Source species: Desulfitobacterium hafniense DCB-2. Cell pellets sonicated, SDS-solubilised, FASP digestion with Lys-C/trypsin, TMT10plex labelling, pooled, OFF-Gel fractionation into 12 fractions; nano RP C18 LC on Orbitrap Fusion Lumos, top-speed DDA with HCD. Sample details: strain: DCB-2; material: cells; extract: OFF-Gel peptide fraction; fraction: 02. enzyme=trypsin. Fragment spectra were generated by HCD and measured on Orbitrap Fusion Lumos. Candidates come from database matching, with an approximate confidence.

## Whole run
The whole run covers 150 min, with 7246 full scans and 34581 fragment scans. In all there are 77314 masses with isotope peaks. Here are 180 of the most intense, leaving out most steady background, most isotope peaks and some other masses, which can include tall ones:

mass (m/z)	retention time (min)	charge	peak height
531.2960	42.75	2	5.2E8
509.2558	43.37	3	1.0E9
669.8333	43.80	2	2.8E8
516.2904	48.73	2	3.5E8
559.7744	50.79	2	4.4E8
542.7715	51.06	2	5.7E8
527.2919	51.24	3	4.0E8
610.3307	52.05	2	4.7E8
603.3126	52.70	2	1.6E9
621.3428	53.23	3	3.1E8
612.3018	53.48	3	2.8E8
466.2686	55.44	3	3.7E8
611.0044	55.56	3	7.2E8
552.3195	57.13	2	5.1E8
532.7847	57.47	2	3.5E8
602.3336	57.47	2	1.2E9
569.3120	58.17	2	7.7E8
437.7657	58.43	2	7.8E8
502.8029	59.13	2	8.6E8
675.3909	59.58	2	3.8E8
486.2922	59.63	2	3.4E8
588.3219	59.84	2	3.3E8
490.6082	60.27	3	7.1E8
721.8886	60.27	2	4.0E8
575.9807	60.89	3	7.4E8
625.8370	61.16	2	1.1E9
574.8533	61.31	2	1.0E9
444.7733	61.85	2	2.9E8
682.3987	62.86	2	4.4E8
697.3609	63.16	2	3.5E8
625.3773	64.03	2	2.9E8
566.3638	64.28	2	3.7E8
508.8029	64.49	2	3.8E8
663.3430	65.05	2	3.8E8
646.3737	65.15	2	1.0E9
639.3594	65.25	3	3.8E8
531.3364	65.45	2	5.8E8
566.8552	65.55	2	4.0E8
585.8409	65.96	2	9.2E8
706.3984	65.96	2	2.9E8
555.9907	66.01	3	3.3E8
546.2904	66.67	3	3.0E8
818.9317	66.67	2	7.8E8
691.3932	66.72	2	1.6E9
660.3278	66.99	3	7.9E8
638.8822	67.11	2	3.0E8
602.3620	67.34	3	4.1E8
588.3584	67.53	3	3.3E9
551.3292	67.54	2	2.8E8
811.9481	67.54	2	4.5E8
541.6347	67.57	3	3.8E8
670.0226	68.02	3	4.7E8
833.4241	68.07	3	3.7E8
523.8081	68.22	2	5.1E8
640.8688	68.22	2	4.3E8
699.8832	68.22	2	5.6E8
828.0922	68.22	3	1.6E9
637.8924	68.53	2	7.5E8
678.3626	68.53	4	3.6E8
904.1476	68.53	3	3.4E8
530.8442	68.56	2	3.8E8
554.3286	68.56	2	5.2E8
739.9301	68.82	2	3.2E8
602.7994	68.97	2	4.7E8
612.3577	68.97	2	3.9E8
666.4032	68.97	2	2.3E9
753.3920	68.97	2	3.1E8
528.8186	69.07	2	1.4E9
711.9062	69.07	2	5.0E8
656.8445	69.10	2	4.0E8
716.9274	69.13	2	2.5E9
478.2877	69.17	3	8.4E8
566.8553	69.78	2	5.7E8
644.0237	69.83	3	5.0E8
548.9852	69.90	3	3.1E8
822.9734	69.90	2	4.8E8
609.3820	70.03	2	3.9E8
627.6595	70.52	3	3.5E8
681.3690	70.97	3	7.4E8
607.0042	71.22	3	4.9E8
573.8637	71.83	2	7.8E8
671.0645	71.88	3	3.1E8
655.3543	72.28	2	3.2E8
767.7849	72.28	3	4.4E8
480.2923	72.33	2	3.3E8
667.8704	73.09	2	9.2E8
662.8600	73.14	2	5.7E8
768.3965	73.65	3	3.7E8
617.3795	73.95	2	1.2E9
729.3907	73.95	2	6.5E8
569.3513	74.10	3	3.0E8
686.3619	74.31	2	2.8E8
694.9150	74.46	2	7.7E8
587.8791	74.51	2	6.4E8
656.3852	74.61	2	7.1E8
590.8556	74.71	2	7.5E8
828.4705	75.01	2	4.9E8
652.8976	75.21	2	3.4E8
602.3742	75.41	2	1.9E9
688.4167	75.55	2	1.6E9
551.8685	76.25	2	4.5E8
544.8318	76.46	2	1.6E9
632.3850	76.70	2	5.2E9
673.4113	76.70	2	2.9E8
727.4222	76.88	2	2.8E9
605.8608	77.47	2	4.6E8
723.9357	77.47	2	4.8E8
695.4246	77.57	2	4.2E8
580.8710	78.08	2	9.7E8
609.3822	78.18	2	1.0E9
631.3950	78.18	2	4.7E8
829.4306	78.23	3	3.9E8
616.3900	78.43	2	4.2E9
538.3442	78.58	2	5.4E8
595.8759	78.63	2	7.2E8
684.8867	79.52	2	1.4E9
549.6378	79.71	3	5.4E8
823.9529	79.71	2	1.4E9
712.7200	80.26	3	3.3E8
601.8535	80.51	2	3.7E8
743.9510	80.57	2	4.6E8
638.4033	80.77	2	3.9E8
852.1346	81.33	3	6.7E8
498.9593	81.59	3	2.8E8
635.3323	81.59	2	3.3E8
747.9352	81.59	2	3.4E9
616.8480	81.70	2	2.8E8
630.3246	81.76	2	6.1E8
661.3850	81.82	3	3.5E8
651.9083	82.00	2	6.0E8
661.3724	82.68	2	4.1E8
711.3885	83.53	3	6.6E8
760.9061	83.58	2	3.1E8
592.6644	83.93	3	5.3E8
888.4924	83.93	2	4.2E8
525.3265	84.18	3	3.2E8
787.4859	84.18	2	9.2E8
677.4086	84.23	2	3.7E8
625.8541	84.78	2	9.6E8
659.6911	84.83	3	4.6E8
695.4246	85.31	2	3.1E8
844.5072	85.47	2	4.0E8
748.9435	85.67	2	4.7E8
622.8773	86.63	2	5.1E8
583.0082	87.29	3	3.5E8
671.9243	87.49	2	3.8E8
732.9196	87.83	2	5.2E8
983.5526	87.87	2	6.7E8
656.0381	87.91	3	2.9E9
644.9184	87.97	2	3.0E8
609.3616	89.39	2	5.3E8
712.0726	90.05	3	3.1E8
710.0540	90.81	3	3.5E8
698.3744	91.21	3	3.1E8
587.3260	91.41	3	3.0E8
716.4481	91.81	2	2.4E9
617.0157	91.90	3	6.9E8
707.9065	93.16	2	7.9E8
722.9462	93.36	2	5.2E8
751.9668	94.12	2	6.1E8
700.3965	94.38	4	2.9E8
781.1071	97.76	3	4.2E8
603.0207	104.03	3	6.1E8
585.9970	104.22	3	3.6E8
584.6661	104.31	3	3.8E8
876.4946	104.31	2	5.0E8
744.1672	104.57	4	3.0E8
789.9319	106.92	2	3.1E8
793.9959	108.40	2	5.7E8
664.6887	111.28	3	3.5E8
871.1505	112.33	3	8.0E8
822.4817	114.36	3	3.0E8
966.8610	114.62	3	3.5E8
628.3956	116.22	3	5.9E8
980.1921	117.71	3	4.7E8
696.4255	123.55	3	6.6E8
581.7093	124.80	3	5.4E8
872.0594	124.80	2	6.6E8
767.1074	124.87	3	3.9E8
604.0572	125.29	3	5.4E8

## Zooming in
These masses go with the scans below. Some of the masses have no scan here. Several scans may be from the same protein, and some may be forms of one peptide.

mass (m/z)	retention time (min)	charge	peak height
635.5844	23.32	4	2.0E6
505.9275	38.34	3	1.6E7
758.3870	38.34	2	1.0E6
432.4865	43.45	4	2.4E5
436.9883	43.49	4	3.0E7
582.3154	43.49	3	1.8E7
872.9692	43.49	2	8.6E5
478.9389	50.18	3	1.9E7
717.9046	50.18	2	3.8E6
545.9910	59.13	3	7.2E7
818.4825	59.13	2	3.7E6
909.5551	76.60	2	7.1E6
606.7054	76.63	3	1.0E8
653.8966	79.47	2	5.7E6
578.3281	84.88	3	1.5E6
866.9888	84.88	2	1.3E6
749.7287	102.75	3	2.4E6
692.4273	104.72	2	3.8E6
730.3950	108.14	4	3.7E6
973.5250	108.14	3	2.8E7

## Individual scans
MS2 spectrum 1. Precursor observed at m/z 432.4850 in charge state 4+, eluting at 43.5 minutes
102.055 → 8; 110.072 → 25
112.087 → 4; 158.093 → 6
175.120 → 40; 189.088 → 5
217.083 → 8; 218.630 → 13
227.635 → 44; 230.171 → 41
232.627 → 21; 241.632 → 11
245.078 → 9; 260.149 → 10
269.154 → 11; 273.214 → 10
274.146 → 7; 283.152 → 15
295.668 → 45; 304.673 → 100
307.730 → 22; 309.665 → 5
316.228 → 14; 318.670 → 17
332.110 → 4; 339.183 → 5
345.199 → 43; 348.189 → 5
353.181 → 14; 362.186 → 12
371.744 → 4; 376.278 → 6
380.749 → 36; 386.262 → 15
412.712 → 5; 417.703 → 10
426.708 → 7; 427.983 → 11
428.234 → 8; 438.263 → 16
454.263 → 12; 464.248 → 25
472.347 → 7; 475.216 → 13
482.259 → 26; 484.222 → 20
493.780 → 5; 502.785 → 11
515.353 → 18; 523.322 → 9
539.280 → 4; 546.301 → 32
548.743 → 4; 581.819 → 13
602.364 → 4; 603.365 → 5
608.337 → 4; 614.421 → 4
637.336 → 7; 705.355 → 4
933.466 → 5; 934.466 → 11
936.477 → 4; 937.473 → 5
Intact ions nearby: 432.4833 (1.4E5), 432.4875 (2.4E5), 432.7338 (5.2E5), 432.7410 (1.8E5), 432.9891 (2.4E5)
Marked peaks: 102.055 Imm-E, 110.072 Imm-H, 112.087 Imm-R-NH3, 158.093 y1-NH3, 175.120 y1, 189.088 int. SE-CO, 217.083 int. SE, 230.171 intact tag, 232.627 b2-H2O++, 241.632 b2++, 245.078 int. ED, 274.146 b3-H2O++, 283.152 b3++, 309.665 b4-H2O++, 316.228 y3++, 318.670 b4++, 332.110 int. SED, 345.199 b1, 353.181 b5-H2O++, 362.186 b5++, 371.744 y4-H2O++, 380.749 y4++, 417.703 b6-H2O++, 426.708 b6++, 427.983 precursor-H2O++++, 428.234 precursor-H2O++++ isotope, 438.263 y5++, 454.263 a2, 464.248 b2-H2O, 475.216 b7-H2O++, 482.259 b2, 484.222 b7++, 493.780 y6-H2O++, 502.785 y6++, 515.353 y2-NH3, 546.301 y7++, 548.743 b8++, 581.819 y8++, 614.421 y3-NH3, 705.355 b5-H2O
Top candidate: (tmt)-DHT(-h2o)ASEDEVK(tmt)R (0.85); else something unlisted (0.15)

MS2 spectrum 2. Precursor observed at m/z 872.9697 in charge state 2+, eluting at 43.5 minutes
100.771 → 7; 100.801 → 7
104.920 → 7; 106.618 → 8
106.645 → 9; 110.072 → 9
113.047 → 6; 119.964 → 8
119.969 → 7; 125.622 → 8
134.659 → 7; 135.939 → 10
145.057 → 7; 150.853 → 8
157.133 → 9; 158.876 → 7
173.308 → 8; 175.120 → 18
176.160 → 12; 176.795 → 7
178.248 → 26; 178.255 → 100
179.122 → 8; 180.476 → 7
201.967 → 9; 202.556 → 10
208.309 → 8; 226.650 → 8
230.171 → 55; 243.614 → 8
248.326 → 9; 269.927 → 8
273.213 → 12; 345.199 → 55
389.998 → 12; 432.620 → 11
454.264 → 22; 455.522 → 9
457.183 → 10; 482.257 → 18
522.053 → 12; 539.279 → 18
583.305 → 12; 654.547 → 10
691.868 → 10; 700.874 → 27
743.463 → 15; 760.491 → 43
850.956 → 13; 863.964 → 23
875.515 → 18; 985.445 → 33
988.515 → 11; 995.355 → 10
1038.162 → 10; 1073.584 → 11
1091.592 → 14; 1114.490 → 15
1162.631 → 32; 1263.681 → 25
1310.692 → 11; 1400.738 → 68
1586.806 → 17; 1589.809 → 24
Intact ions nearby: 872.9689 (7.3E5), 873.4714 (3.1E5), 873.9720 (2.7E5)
Against scan 1, this peptide measures about 18.01 Da heavier. Shared peaks include scan 1's b1, b2 and y1.
Marked peaks: 110.072 Imm-H, 175.120 y1, 230.171 intact tag, 345.199 b1, 454.264 a2, 482.257 b2, 583.305 b3, 691.868 y10-H2O++, 700.874 y10++, 743.463 y4-NH3, 760.491 y4, 863.964 precursor-H2O++, 875.515 y5, 985.445 b7, 1073.584 y7-H2O, 1091.592 y7, 1114.490 b8, 1162.631 y8, 1263.681 y9, 1400.738 y10
Top candidate: (tmt)-DHTASEDEVK(tmt)R (0.99)

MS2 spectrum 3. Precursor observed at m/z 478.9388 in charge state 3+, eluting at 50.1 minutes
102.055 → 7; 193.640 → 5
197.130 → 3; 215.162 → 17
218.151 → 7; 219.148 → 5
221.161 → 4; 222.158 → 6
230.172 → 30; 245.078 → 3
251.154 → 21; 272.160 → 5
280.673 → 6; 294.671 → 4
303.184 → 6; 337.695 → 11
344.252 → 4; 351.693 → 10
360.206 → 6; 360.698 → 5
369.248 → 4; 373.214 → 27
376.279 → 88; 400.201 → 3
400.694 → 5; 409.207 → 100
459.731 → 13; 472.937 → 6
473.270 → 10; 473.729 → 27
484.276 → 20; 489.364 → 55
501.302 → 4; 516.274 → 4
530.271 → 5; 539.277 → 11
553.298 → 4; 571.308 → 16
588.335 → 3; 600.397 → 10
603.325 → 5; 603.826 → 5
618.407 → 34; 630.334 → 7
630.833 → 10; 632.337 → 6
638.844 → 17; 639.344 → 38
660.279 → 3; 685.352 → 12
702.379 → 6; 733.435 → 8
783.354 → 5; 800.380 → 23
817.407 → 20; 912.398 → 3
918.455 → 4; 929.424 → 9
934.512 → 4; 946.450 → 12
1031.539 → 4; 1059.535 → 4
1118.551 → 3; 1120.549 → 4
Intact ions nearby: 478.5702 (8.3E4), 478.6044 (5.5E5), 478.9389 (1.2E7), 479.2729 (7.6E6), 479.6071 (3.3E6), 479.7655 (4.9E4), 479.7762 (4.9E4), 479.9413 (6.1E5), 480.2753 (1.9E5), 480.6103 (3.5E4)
Marked peaks: 102.055 Imm-E, 193.640 b1++, 230.172 intact tag, 245.078 int. DE, 251.154 b2++, 294.671 b3++, 351.693 b4++, 376.279 y1, 400.201 b5-H2O++, 400.694 b5-NH3++, 409.207 b5++, 472.937 precursor-H2O+++, 473.270 precursor-NH3+++, 473.729 b6++, 484.276 b2-NH3, 489.364 y2, 501.302 b2, 516.274 y7-H2O++, 530.271 b7++, 571.308 b3-NH3, 588.335 b3, 600.397 y3-H2O, 618.407 y3, 685.352 b4-NH3, 702.379 b4, 733.435 y4, 800.380 b5-NH3, 817.407 b5, 918.455 a6, 929.424 b6-NH3, 934.512 y6, 946.450 b6, 1031.539 a7, 1059.535 b7
Top candidate: (tmt)-RDSNDELK(tmt) (0.99)

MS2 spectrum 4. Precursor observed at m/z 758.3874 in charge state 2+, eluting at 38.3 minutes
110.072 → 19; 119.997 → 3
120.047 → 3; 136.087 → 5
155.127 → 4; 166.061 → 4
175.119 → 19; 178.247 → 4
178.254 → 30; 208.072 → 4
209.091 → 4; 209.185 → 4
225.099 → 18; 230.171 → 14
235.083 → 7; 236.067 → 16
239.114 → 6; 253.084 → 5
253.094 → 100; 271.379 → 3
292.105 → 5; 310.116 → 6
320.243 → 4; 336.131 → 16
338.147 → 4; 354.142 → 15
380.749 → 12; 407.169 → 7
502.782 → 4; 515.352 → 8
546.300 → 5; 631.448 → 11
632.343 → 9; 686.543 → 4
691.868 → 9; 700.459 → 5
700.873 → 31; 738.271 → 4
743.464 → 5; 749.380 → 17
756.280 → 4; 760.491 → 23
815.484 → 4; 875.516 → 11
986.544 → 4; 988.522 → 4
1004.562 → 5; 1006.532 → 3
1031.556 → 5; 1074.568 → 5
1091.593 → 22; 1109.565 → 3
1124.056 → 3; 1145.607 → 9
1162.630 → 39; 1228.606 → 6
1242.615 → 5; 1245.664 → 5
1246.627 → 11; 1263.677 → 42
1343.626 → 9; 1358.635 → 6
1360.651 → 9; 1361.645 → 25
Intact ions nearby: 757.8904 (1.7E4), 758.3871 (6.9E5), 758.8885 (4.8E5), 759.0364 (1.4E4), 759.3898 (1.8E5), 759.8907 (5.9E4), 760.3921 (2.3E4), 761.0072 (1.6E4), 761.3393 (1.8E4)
Against scan 2, the neutral mass is about 229.16 Da lighter. Recurring here: that scan's y1, y4, y5, y7, y8, y9 and y10++. Moved by the same mass: scan 2's b2 to 253.094, b3 to 354.142, b7 to 756.280.
Marked peaks: 110.072 Imm-H, 175.119 y1, 225.099 a2, 230.171 intact tag, 235.083 b2-H2O, 239.114 int. HT, 253.094 b2, 336.131 b3-H2O, 354.142 b3, 407.169 b4-H2O, 502.782 y6++, 515.352 y2-NH3, 546.300 y7++, 631.448 y3, 632.343 y9++, 691.868 y10-H2O++, 700.873 y10++, 738.271 b7-H2O, 743.464 y4-NH3, 749.380 precursor-H2O++, 756.280 b7, 760.491 y4, 875.516 y5, 986.544 y6-H2O, 1004.562 y6, 1074.568 y7-NH3, 1091.593 y7, 1145.607 y8-NH3, 1162.630 y8, 1245.664 y9-H2O, 1263.677 y9
Top candidate: DHTASEDEVK(tmt)R (0.99)

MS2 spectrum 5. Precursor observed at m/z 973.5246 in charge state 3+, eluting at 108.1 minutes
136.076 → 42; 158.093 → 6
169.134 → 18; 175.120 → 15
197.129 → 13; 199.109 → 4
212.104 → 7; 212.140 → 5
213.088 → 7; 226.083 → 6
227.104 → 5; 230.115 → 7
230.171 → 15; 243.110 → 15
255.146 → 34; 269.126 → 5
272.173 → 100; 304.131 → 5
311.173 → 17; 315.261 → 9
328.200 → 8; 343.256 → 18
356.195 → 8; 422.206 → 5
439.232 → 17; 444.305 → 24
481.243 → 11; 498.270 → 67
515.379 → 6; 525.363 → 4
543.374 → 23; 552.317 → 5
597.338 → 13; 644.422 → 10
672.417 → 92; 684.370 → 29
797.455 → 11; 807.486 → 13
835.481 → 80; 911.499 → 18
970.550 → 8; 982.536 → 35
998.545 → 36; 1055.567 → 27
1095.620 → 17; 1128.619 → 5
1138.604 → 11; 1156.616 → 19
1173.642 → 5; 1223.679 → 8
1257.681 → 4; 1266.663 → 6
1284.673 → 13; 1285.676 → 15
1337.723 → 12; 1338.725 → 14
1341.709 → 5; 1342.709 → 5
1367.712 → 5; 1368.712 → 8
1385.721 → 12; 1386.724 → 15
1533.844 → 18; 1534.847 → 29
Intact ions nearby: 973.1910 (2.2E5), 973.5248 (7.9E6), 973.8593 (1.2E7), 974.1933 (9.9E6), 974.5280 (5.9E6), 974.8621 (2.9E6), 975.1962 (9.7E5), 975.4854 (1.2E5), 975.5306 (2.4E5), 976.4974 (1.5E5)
Marked peaks: 136.076 Imm-Y, 158.093 y1-NH3, 169.134 int. PV-CO, 175.120 y1, 197.129 int. PV, 199.109 int. TP, 212.104 int. TQ-H2O, 227.104 int. PE, 230.115 int. TQ, 230.171 intact tag, 243.110 int. NQ, 255.146 y2-NH3, 272.173 y2, 311.173 int. PVN, 315.261 a1, 343.256 b1, 356.195 int. NQL, 439.232 int. PVNQ, 444.305 b2, 481.243 y4-NH3, 498.270 y4, 515.379 a3, 525.363 b3-H2O, 543.374 b3, 552.317 int. PVNQL, 597.338 y5, 644.422 a4, 672.417 b4, 684.370 y6, 797.455 y7, 807.486 a5, 835.481 b5, 911.499 y8, 970.550 a6, 982.536 y9, 998.545 b6, 1055.567 b7, 1095.620 y10, 1128.619 a8, 1138.604 b8-H2O, 1156.616 b8, 1223.679 y11, 1266.663 b9-H2O, 1284.673 b9, 1285.676 b9 isotope, 1337.723 y12, 1338.725 y12 isotope, 1367.712 b10-H2O, 1368.712 b10-H2O isotope, 1385.721 b10, 1386.724 b10 isotope, 1533.844 y14, 1534.847 y14 isotope
Top candidate: (tmt)-ITVEYYGTQTPVNQLANISVPEPR (0.99)

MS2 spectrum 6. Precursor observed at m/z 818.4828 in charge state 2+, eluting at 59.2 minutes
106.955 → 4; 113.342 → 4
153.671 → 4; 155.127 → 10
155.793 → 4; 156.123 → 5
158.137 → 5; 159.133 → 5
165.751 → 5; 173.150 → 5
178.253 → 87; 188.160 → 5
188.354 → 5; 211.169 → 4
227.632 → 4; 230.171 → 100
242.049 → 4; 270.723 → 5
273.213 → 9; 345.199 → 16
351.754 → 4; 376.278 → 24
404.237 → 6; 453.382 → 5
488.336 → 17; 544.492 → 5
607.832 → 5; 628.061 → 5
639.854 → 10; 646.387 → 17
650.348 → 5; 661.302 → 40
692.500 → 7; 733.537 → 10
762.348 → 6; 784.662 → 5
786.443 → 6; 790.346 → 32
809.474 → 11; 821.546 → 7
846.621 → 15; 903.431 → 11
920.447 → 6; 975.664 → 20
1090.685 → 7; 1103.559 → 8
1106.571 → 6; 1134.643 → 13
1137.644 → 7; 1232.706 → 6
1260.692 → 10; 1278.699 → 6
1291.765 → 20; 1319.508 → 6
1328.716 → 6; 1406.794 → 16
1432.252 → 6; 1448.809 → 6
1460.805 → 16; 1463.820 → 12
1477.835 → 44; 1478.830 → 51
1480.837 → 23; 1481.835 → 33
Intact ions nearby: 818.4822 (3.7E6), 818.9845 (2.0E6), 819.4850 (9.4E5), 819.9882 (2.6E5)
Marked peaks: 230.171 intact tag, 345.199 b1, 376.278 y1, 404.237 a2, 488.336 y4++, 646.387 y7++, 661.302 b4, 733.537 y2, 762.348 a5, 790.346 b5, 809.474 precursor-H2O++, 846.621 y3, 903.431 b6, 975.664 y4, 1090.685 y5, 1260.692 b7, 1291.765 y7
Top candidate: (tmt)-DSNDELK(tmt)K(tmt) (0.99)

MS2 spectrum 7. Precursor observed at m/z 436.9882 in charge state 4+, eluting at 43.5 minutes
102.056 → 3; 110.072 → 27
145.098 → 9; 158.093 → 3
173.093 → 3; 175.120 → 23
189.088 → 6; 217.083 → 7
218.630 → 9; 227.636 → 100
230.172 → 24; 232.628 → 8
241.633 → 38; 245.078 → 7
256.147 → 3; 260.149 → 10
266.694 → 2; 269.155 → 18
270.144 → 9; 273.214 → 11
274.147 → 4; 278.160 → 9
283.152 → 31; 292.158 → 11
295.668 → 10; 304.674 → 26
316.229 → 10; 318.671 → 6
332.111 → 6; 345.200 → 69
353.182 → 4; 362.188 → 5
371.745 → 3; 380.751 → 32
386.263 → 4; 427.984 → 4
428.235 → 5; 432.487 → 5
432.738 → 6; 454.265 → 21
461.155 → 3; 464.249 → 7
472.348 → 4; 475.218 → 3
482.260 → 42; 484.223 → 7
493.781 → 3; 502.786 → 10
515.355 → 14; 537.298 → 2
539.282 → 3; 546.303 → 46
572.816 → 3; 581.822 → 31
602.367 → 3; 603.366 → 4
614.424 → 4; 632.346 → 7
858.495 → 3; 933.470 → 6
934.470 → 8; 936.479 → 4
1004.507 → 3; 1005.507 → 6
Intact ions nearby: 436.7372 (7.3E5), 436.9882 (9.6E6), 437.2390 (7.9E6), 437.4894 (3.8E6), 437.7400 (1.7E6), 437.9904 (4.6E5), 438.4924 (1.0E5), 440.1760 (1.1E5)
The same neutral mass as scan 2, at another charge and at about the same time. Shared peaks include that scan's b1, b2 and y1.
Marked peaks: 102.056 Imm-E, 110.072 Imm-H, 145.098 int. TA-CO, 158.093 y1-NH3, 173.093 int. TA, 175.120 y1, 189.088 int. SE-CO, 217.083 int. SE, 230.172 intact tag, 232.628 b2-H2O++, 241.633 b2++, 245.078 int. ED, 266.694 y2++, 283.152 b3-H2O++, 292.158 b3++, 316.229 y3++, 318.671 b4-H2O++, 332.111 int. SED, 345.200 b1, 362.188 b5-H2O++, 371.745 y4-H2O++, 380.751 y4++, 432.487 precursor-H2O++++, 432.738 precursor-NH3++++, 454.265 a2, 461.155 int. SEDE, 464.249 b2-H2O, 482.260 b2, 484.223 b7-H2O++, 493.781 y6-H2O++, 502.786 y6++, 515.355 y2-NH3, 537.298 y7-H2O++, 546.303 y7++, 572.816 y8-H2O++, 581.822 y8++, 614.424 y3-NH3, 632.346 y9++, 858.495 y5-NH3
Top candidate: (tmt)-DHTASEDEVK(tmt)R (0.99)

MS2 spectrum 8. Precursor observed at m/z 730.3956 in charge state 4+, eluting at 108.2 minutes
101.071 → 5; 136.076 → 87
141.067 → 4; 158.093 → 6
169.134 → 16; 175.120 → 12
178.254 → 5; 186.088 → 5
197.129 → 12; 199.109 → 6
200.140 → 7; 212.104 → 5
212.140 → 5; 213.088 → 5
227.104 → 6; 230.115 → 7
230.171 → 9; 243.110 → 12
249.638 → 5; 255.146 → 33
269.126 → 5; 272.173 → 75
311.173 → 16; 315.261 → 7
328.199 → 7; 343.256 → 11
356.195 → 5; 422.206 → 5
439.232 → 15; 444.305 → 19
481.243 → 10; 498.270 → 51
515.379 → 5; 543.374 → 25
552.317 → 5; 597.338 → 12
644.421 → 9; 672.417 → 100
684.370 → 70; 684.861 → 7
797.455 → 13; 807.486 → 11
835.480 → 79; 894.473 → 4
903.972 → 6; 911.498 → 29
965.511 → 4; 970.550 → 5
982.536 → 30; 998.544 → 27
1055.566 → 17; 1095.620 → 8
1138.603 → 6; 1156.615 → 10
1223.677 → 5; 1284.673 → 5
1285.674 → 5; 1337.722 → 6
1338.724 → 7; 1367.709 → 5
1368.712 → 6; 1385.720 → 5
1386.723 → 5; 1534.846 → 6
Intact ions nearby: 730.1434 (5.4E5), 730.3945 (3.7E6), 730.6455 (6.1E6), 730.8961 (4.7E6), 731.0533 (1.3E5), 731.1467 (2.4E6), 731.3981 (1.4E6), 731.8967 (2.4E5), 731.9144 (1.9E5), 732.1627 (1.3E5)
Same neutral mass as scan 5, at another charge and at about the same time. The peaks in common include scan 5's y5, y6, y7, y8, y9, y10, y11 and y12.
Marked peaks: 101.071 Imm-Q, 136.076 Imm-Y, 158.093 y1-NH3, 169.134 int. PV-CO, 175.120 y1, 186.088 int. AN, 197.129 int. PV, 199.109 int. TP, 212.104 int. TQ-H2O, 227.104 int. PE, 230.115 int. TQ, 230.171 intact tag, 243.110 int. NQ, 249.638 y4++, 255.146 y2-NH3, 272.173 y2, 311.173 int. PVN, 315.261 a1, 343.256 b1, 356.195 int. NQL, 439.232 int. PVNQ, 444.305 b2, 481.243 y4-NH3, 498.270 y4, 515.379 a3, 543.374 b3, 552.317 int. PVNQL, 597.338 y5, 644.421 a4, 672.417 b4, 684.370 y6, 797.455 y7, 807.486 a5, 835.480 b5, 894.473 y8-NH3, 911.498 y8, 965.511 y9-NH3, 970.550 a6, 982.536 y9, 998.544 b6, 1055.566 b7, 1095.620 y10, 1138.603 b8-H2O, 1156.615 b8, 1223.677 y11, 1284.673 b9, 1285.674 b9 isotope, 1337.722 y12, 1338.724 y12 isotope, 1367.709 b10-H2O, 1368.712 b10-H2O isotope, 1385.720 b10, 1386.723 b10 isotope
Top candidate: (tmt)-ITVEYYGTQTPVNQLANISVPEPR (0.99)

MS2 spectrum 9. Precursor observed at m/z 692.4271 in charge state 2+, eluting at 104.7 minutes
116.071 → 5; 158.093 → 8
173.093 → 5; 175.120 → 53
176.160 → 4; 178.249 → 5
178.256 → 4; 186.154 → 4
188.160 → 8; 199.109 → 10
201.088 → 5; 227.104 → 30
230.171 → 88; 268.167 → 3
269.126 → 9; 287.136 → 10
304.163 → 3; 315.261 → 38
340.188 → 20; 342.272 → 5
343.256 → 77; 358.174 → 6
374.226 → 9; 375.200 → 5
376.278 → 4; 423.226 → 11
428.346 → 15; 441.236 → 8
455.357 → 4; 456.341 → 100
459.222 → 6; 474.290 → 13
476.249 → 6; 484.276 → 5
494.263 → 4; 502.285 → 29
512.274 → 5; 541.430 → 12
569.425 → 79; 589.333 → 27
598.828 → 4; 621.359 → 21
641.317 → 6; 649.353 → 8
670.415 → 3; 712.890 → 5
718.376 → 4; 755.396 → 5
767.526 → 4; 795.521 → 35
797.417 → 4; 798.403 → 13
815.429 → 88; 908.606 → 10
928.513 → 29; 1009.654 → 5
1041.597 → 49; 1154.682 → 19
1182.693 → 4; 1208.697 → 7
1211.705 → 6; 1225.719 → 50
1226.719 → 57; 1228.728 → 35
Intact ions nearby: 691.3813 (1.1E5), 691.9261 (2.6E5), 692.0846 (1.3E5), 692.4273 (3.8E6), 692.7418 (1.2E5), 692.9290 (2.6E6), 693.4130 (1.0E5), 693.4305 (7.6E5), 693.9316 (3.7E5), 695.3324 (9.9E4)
Marked peaks: 158.093 y1-NH3, 173.093 int. TA, 175.120 y1, 199.109 int. PQ(deam)-CO, 201.088 int. AE, 227.104 int. PQ(deam), 230.171 intact tag, 287.136 y2-NH3, 304.163 y2, 315.261 a1, 340.188 int. IPQ(deam), 343.256 b1, 358.174 y3-NH3, 375.200 y3, 428.346 a2, 441.236 int. PQ(deam)LT, 456.341 b2, 459.222 y4-NH3, 476.249 y4, 512.274 int. PQ(deam)LTA, 541.430 a3, 569.425 b3, 589.333 y5, 641.317 int. PQ(deam)LTAE, 718.376 y6, 767.526 a5, 795.521 b5, 797.417 y7-H2O, 798.403 y7-NH3, 815.429 y7, 908.606 b6, 928.513 y8, 1009.654 b7, 1041.597 y9
Top candidate: (tmt)-LLIPQ(deam)LTAER (0.99)

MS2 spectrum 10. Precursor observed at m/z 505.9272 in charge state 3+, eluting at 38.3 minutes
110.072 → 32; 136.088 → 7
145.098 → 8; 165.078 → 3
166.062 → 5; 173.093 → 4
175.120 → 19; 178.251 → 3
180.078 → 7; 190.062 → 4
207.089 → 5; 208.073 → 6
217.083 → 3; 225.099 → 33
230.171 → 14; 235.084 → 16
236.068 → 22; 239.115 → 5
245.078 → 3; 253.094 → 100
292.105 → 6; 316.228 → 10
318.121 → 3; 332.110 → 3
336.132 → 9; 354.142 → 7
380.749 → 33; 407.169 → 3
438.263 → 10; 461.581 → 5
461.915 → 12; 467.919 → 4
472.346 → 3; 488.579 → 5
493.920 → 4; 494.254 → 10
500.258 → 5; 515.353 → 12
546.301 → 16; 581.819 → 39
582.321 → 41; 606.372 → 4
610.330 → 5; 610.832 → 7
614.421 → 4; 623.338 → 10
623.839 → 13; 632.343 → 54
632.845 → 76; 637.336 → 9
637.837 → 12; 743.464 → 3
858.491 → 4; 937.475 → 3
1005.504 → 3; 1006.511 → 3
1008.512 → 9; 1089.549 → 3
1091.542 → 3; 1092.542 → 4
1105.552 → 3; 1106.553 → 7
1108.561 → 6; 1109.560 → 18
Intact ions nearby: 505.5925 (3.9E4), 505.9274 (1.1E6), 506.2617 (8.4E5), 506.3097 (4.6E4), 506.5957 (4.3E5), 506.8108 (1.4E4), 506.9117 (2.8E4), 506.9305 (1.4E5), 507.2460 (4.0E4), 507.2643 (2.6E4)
Same neutral mass as scan 4, at another charge and at about the same time. Shared peaks include scan 4's b2, b3, y1, y7++ and y9++.
Marked peaks: 110.072 Imm-H, 145.098 int. TA-CO, 173.093 int. TA, 175.120 y1, 217.083 int. SE, 225.099 a2, 230.171 intact tag, 235.084 b2-H2O, 239.115 int. HT, 245.078 int. ED, 253.094 b2, 316.228 y3++, 332.110 int. SED, 336.132 b3-H2O, 354.142 b3, 380.749 y4++, 407.169 b4-H2O, 438.263 y5++, 515.353 y2-NH3, 546.301 y7++, 581.819 y8++, 582.321 y8++ isotope, 614.421 y3-NH3, 623.338 y9-H2O++, 623.839 y9-H2O++ isotope, 632.343 y9++, 632.845 y9++ isotope, 743.464 y4-NH3, 858.491 y5-NH3
Top candidate: DHTASEDEVK(tmt)R (0.99)

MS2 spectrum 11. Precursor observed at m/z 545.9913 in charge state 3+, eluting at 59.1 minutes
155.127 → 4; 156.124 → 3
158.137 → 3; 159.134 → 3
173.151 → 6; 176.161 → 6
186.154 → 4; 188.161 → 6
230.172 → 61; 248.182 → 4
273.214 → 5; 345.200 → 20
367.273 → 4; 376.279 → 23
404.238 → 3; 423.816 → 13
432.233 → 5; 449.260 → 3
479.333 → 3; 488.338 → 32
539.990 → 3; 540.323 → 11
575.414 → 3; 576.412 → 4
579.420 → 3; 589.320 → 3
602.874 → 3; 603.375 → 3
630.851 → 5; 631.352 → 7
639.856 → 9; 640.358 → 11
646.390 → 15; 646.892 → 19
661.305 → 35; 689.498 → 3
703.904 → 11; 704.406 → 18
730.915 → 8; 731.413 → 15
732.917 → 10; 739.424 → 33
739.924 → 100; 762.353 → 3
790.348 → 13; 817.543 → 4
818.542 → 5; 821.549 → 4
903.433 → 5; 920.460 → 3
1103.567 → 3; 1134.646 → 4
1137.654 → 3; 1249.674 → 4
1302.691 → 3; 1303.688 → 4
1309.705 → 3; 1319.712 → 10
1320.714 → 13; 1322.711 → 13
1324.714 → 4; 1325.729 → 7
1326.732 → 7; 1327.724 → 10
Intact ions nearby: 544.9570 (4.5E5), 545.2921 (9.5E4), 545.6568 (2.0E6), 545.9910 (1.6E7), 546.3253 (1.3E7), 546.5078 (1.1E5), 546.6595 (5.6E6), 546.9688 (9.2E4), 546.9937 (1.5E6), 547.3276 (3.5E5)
Same neutral mass as scan 6, in a different charge state and at about the same time. Shared peaks include that scan's b1, b4, b5, b6, y1, y4++ and y7++.
Marked peaks: 230.172 intact tag, 345.200 b1, 367.273 y2++, 376.279 y1, 404.238 a2, 423.816 y3++, 432.233 b2, 479.333 y4-H2O++, 488.338 y4++, 539.990 precursor-H2O+++, 540.323 precursor-NH3+++, 602.874 y6++, 603.375 y6++ isotope, 630.851 b7++, 631.352 b7++ isotope, 646.390 y7++, 646.892 y7++ isotope, 661.305 b4, 762.353 a5, 790.348 b5, 903.433 b6
Top candidate: (tmt)-DSNDELK(tmt)K(tmt) (0.99)

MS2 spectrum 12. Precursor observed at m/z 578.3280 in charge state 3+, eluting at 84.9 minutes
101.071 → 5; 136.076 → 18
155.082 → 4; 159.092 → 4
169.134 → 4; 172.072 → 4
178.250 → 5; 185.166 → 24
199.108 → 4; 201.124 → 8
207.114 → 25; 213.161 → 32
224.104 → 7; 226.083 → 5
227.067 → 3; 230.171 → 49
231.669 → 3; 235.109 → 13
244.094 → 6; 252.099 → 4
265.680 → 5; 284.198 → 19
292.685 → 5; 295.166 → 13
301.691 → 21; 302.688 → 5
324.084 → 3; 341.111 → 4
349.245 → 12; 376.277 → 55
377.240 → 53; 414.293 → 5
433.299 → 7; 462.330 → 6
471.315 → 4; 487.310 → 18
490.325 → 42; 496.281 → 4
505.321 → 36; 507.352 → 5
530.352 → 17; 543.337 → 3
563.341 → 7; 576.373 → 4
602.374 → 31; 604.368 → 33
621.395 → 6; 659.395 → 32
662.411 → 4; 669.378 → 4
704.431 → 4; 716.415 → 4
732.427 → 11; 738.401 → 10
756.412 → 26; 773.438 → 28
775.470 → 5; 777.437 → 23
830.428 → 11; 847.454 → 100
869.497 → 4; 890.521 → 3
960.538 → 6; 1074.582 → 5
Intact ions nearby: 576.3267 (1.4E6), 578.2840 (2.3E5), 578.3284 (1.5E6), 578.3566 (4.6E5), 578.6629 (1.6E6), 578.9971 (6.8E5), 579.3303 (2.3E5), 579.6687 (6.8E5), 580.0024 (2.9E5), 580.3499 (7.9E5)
Marked peaks: 101.071 Imm-Q, 155.082 int. GP, 172.072 int. NG, 230.171 intact tag, 244.094 int. QD, 292.685 y3-H2O++, 301.691 y3++, 349.245 a1, 376.277 y1, 377.240 b1, 462.330 a2, 487.310 y2-H2O, 490.325 b2, 505.321 y2, 576.373 a3, 602.374 y3, 604.368 b3, 659.395 y4, 704.431 a4, 732.427 b4, 756.412 y5-NH3, 773.438 y5, 830.428 b5-NH3, 847.454 b5, 869.497 y6-NH3, 960.538 b6, 1074.582 b7
Top candidate: (tmt)-FLNQDINGPEK(tmt) (0.99)

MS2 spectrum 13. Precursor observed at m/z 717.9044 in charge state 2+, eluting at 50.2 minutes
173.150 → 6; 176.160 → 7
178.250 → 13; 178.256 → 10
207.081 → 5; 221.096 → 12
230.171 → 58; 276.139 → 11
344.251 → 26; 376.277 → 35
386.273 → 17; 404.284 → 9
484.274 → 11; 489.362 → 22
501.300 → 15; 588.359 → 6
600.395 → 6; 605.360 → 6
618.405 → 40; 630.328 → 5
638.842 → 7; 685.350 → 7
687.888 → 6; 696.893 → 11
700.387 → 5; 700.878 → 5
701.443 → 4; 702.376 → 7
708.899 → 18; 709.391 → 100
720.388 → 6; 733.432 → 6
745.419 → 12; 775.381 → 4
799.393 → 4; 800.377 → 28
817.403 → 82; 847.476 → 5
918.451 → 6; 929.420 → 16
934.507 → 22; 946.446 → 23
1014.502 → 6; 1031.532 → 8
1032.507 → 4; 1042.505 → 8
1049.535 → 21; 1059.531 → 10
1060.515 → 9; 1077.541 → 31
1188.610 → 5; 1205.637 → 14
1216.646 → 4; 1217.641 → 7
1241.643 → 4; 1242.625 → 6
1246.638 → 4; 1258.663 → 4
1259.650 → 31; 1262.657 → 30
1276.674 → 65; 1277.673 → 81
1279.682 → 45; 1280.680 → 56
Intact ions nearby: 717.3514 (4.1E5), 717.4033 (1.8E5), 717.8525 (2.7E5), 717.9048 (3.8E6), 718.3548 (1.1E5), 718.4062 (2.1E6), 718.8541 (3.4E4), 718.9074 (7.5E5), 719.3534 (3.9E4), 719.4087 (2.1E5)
Same neutral mass as scan 3, at another charge and at about the same time. The peaks in common include that scan's b5, b6, b7, y1, y2, y3, y4 and y6.
Marked peaks: 230.171 intact tag, 376.277 y1, 386.273 b1, 484.274 b2-NH3, 489.362 y2, 501.300 b2, 600.395 y3-H2O, 618.405 y3, 685.350 b4-NH3, 702.376 b4, 708.899 precursor-H2O++, 709.391 precursor-NH3++, 733.432 y4, 799.393 b5-H2O, 800.377 b5-NH3, 817.403 b5, 847.476 y5, 918.451 a6, 929.420 b6-NH3, 934.507 y6, 946.446 b6, 1031.532 y7-H2O, 1032.507 y7-NH3, 1042.505 b7-NH3, 1049.535 y7, 1059.531 b7
Top candidate: (tmt)-RDSNDELK(tmt) (0.99)

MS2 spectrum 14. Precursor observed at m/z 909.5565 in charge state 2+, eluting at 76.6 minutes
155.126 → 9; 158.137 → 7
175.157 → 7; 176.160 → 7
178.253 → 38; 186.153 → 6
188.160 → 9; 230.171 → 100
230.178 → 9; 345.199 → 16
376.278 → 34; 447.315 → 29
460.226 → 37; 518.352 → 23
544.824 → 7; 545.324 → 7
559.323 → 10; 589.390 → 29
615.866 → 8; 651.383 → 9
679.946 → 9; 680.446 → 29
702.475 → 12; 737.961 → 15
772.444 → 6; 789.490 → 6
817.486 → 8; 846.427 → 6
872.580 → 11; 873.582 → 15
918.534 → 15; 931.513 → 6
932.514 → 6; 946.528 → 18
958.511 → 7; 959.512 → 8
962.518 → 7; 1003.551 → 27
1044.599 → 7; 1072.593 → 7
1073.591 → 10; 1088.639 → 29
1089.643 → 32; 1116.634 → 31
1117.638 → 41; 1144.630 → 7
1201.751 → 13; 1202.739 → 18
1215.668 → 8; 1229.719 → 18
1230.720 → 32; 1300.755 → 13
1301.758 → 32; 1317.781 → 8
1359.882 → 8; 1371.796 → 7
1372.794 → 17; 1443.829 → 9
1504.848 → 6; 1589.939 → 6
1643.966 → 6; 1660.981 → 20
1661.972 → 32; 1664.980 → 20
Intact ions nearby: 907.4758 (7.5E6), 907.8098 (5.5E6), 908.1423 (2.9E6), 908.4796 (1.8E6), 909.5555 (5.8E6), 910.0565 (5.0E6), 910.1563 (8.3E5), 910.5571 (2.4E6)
Marked peaks: 230.171 intact tag, 345.199 b1, 376.278 y1, 447.315 y2, 460.226 b2, 518.352 y3, 589.390 y4, 679.946 y9++, 702.475 y5, 789.490 a3, 817.486 b3, 872.580 y7, 918.534 a4, 946.528 b4, 1003.551 b5, 1088.639 a6, 1089.643 a6 isotope, 1116.634 b6, 1117.638 b6 isotope, 1229.719 b7, 1300.755 b8, 1371.796 b9
Top candidate: (tmt)-DDK(tmt)EGLIAAAK(tmt) (0.99)

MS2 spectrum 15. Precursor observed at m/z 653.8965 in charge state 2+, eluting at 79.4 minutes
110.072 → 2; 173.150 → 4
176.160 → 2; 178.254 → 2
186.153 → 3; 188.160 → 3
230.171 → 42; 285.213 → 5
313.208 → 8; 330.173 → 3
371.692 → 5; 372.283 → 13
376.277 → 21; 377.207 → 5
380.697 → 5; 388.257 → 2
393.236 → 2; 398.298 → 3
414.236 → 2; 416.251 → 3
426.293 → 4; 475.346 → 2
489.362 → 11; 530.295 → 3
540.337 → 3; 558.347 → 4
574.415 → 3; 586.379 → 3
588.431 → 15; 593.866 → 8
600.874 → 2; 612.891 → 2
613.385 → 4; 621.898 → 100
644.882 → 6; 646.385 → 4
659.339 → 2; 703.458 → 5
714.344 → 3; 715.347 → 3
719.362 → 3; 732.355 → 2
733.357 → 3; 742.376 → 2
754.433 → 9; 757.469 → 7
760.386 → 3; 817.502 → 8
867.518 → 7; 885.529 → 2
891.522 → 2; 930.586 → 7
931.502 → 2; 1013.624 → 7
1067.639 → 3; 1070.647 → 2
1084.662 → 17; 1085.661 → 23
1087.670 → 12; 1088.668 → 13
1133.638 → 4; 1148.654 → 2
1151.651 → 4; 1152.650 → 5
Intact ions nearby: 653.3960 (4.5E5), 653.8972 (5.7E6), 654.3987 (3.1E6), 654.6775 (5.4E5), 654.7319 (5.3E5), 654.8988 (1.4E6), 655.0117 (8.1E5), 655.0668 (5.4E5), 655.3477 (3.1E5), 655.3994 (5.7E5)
Marked peaks: 230.171 intact tag, 376.277 y1, 377.207 b1, 426.293 b2-CH4SO, 489.362 y2, 540.337 b3-CH4SO, 588.431 y3, 621.898 precursor-CH4SO++, 703.458 y4, 719.362 b4, 754.433 b5-CH4SO, 817.502 y5, 867.518 b6-CH4SO, 930.586 y6
Top candidate: (tmt)-M(ox)INDVLK(tmt) (0.99)

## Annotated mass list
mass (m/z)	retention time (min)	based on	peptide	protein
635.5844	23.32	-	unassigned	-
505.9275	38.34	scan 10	DHTASEDEVK(tmt)R	frr
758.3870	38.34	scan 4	DHTASEDEVK(tmt)R	frr
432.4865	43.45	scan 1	(tmt)-DHT(-h2o)ASEDEVK(tmt)R	frr
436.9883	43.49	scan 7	(tmt)-DHTASEDEVK(tmt)R	frr
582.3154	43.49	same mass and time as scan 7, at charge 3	(tmt)-DHTASEDEVK(tmt)R	frr
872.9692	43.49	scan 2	(tmt)-DHTASEDEVK(tmt)R	frr
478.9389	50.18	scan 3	(tmt)-RDSNDELK(tmt)	frr
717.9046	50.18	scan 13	(tmt)-RDSNDELK(tmt)	frr
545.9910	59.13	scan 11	(tmt)-DSNDELK(tmt)K(tmt)	frr
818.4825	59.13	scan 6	(tmt)-DSNDELK(tmt)K(tmt)	frr
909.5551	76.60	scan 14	(tmt)-DDK(tmt)EGLIAAAK(tmt)	mtgA
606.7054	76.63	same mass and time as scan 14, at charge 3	(tmt)-DDK(tmt)EGLIAAAK(tmt)	mtgA
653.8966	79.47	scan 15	(tmt)-M(ox)INDVLK(tmt)	frr
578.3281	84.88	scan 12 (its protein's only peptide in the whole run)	(tmt)-FLNQDINGPEK(tmt)	FAD dependent oxidoreductase (B8FUH4) (rests on one peptide)
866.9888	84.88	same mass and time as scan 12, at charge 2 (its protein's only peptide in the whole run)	(tmt)-FLNQDINGPEK(tmt)	FAD dependent oxidoreductase (B8FUH4) (rests on one peptide)
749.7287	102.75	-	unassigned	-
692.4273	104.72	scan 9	(tmt)-LLIPQ(deam)LTAER	frr
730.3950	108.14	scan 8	(tmt)-ITVEYYGTQTPVNQLANISVPEPR	frr
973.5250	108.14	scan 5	(tmt)-ITVEYYGTQTPVNQLANISVPEPR	frr

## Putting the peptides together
- Scans 1, 2, 3, 4, 5, 6, 7, 8, 9, 10, 11, 13 and 15: 6 peptides of Ribosome-recycling factor (frr, B8FRG2). These scans cover residues 1-7, 40-63, 100-109, 133-141 and 145-155 of its 185 residues.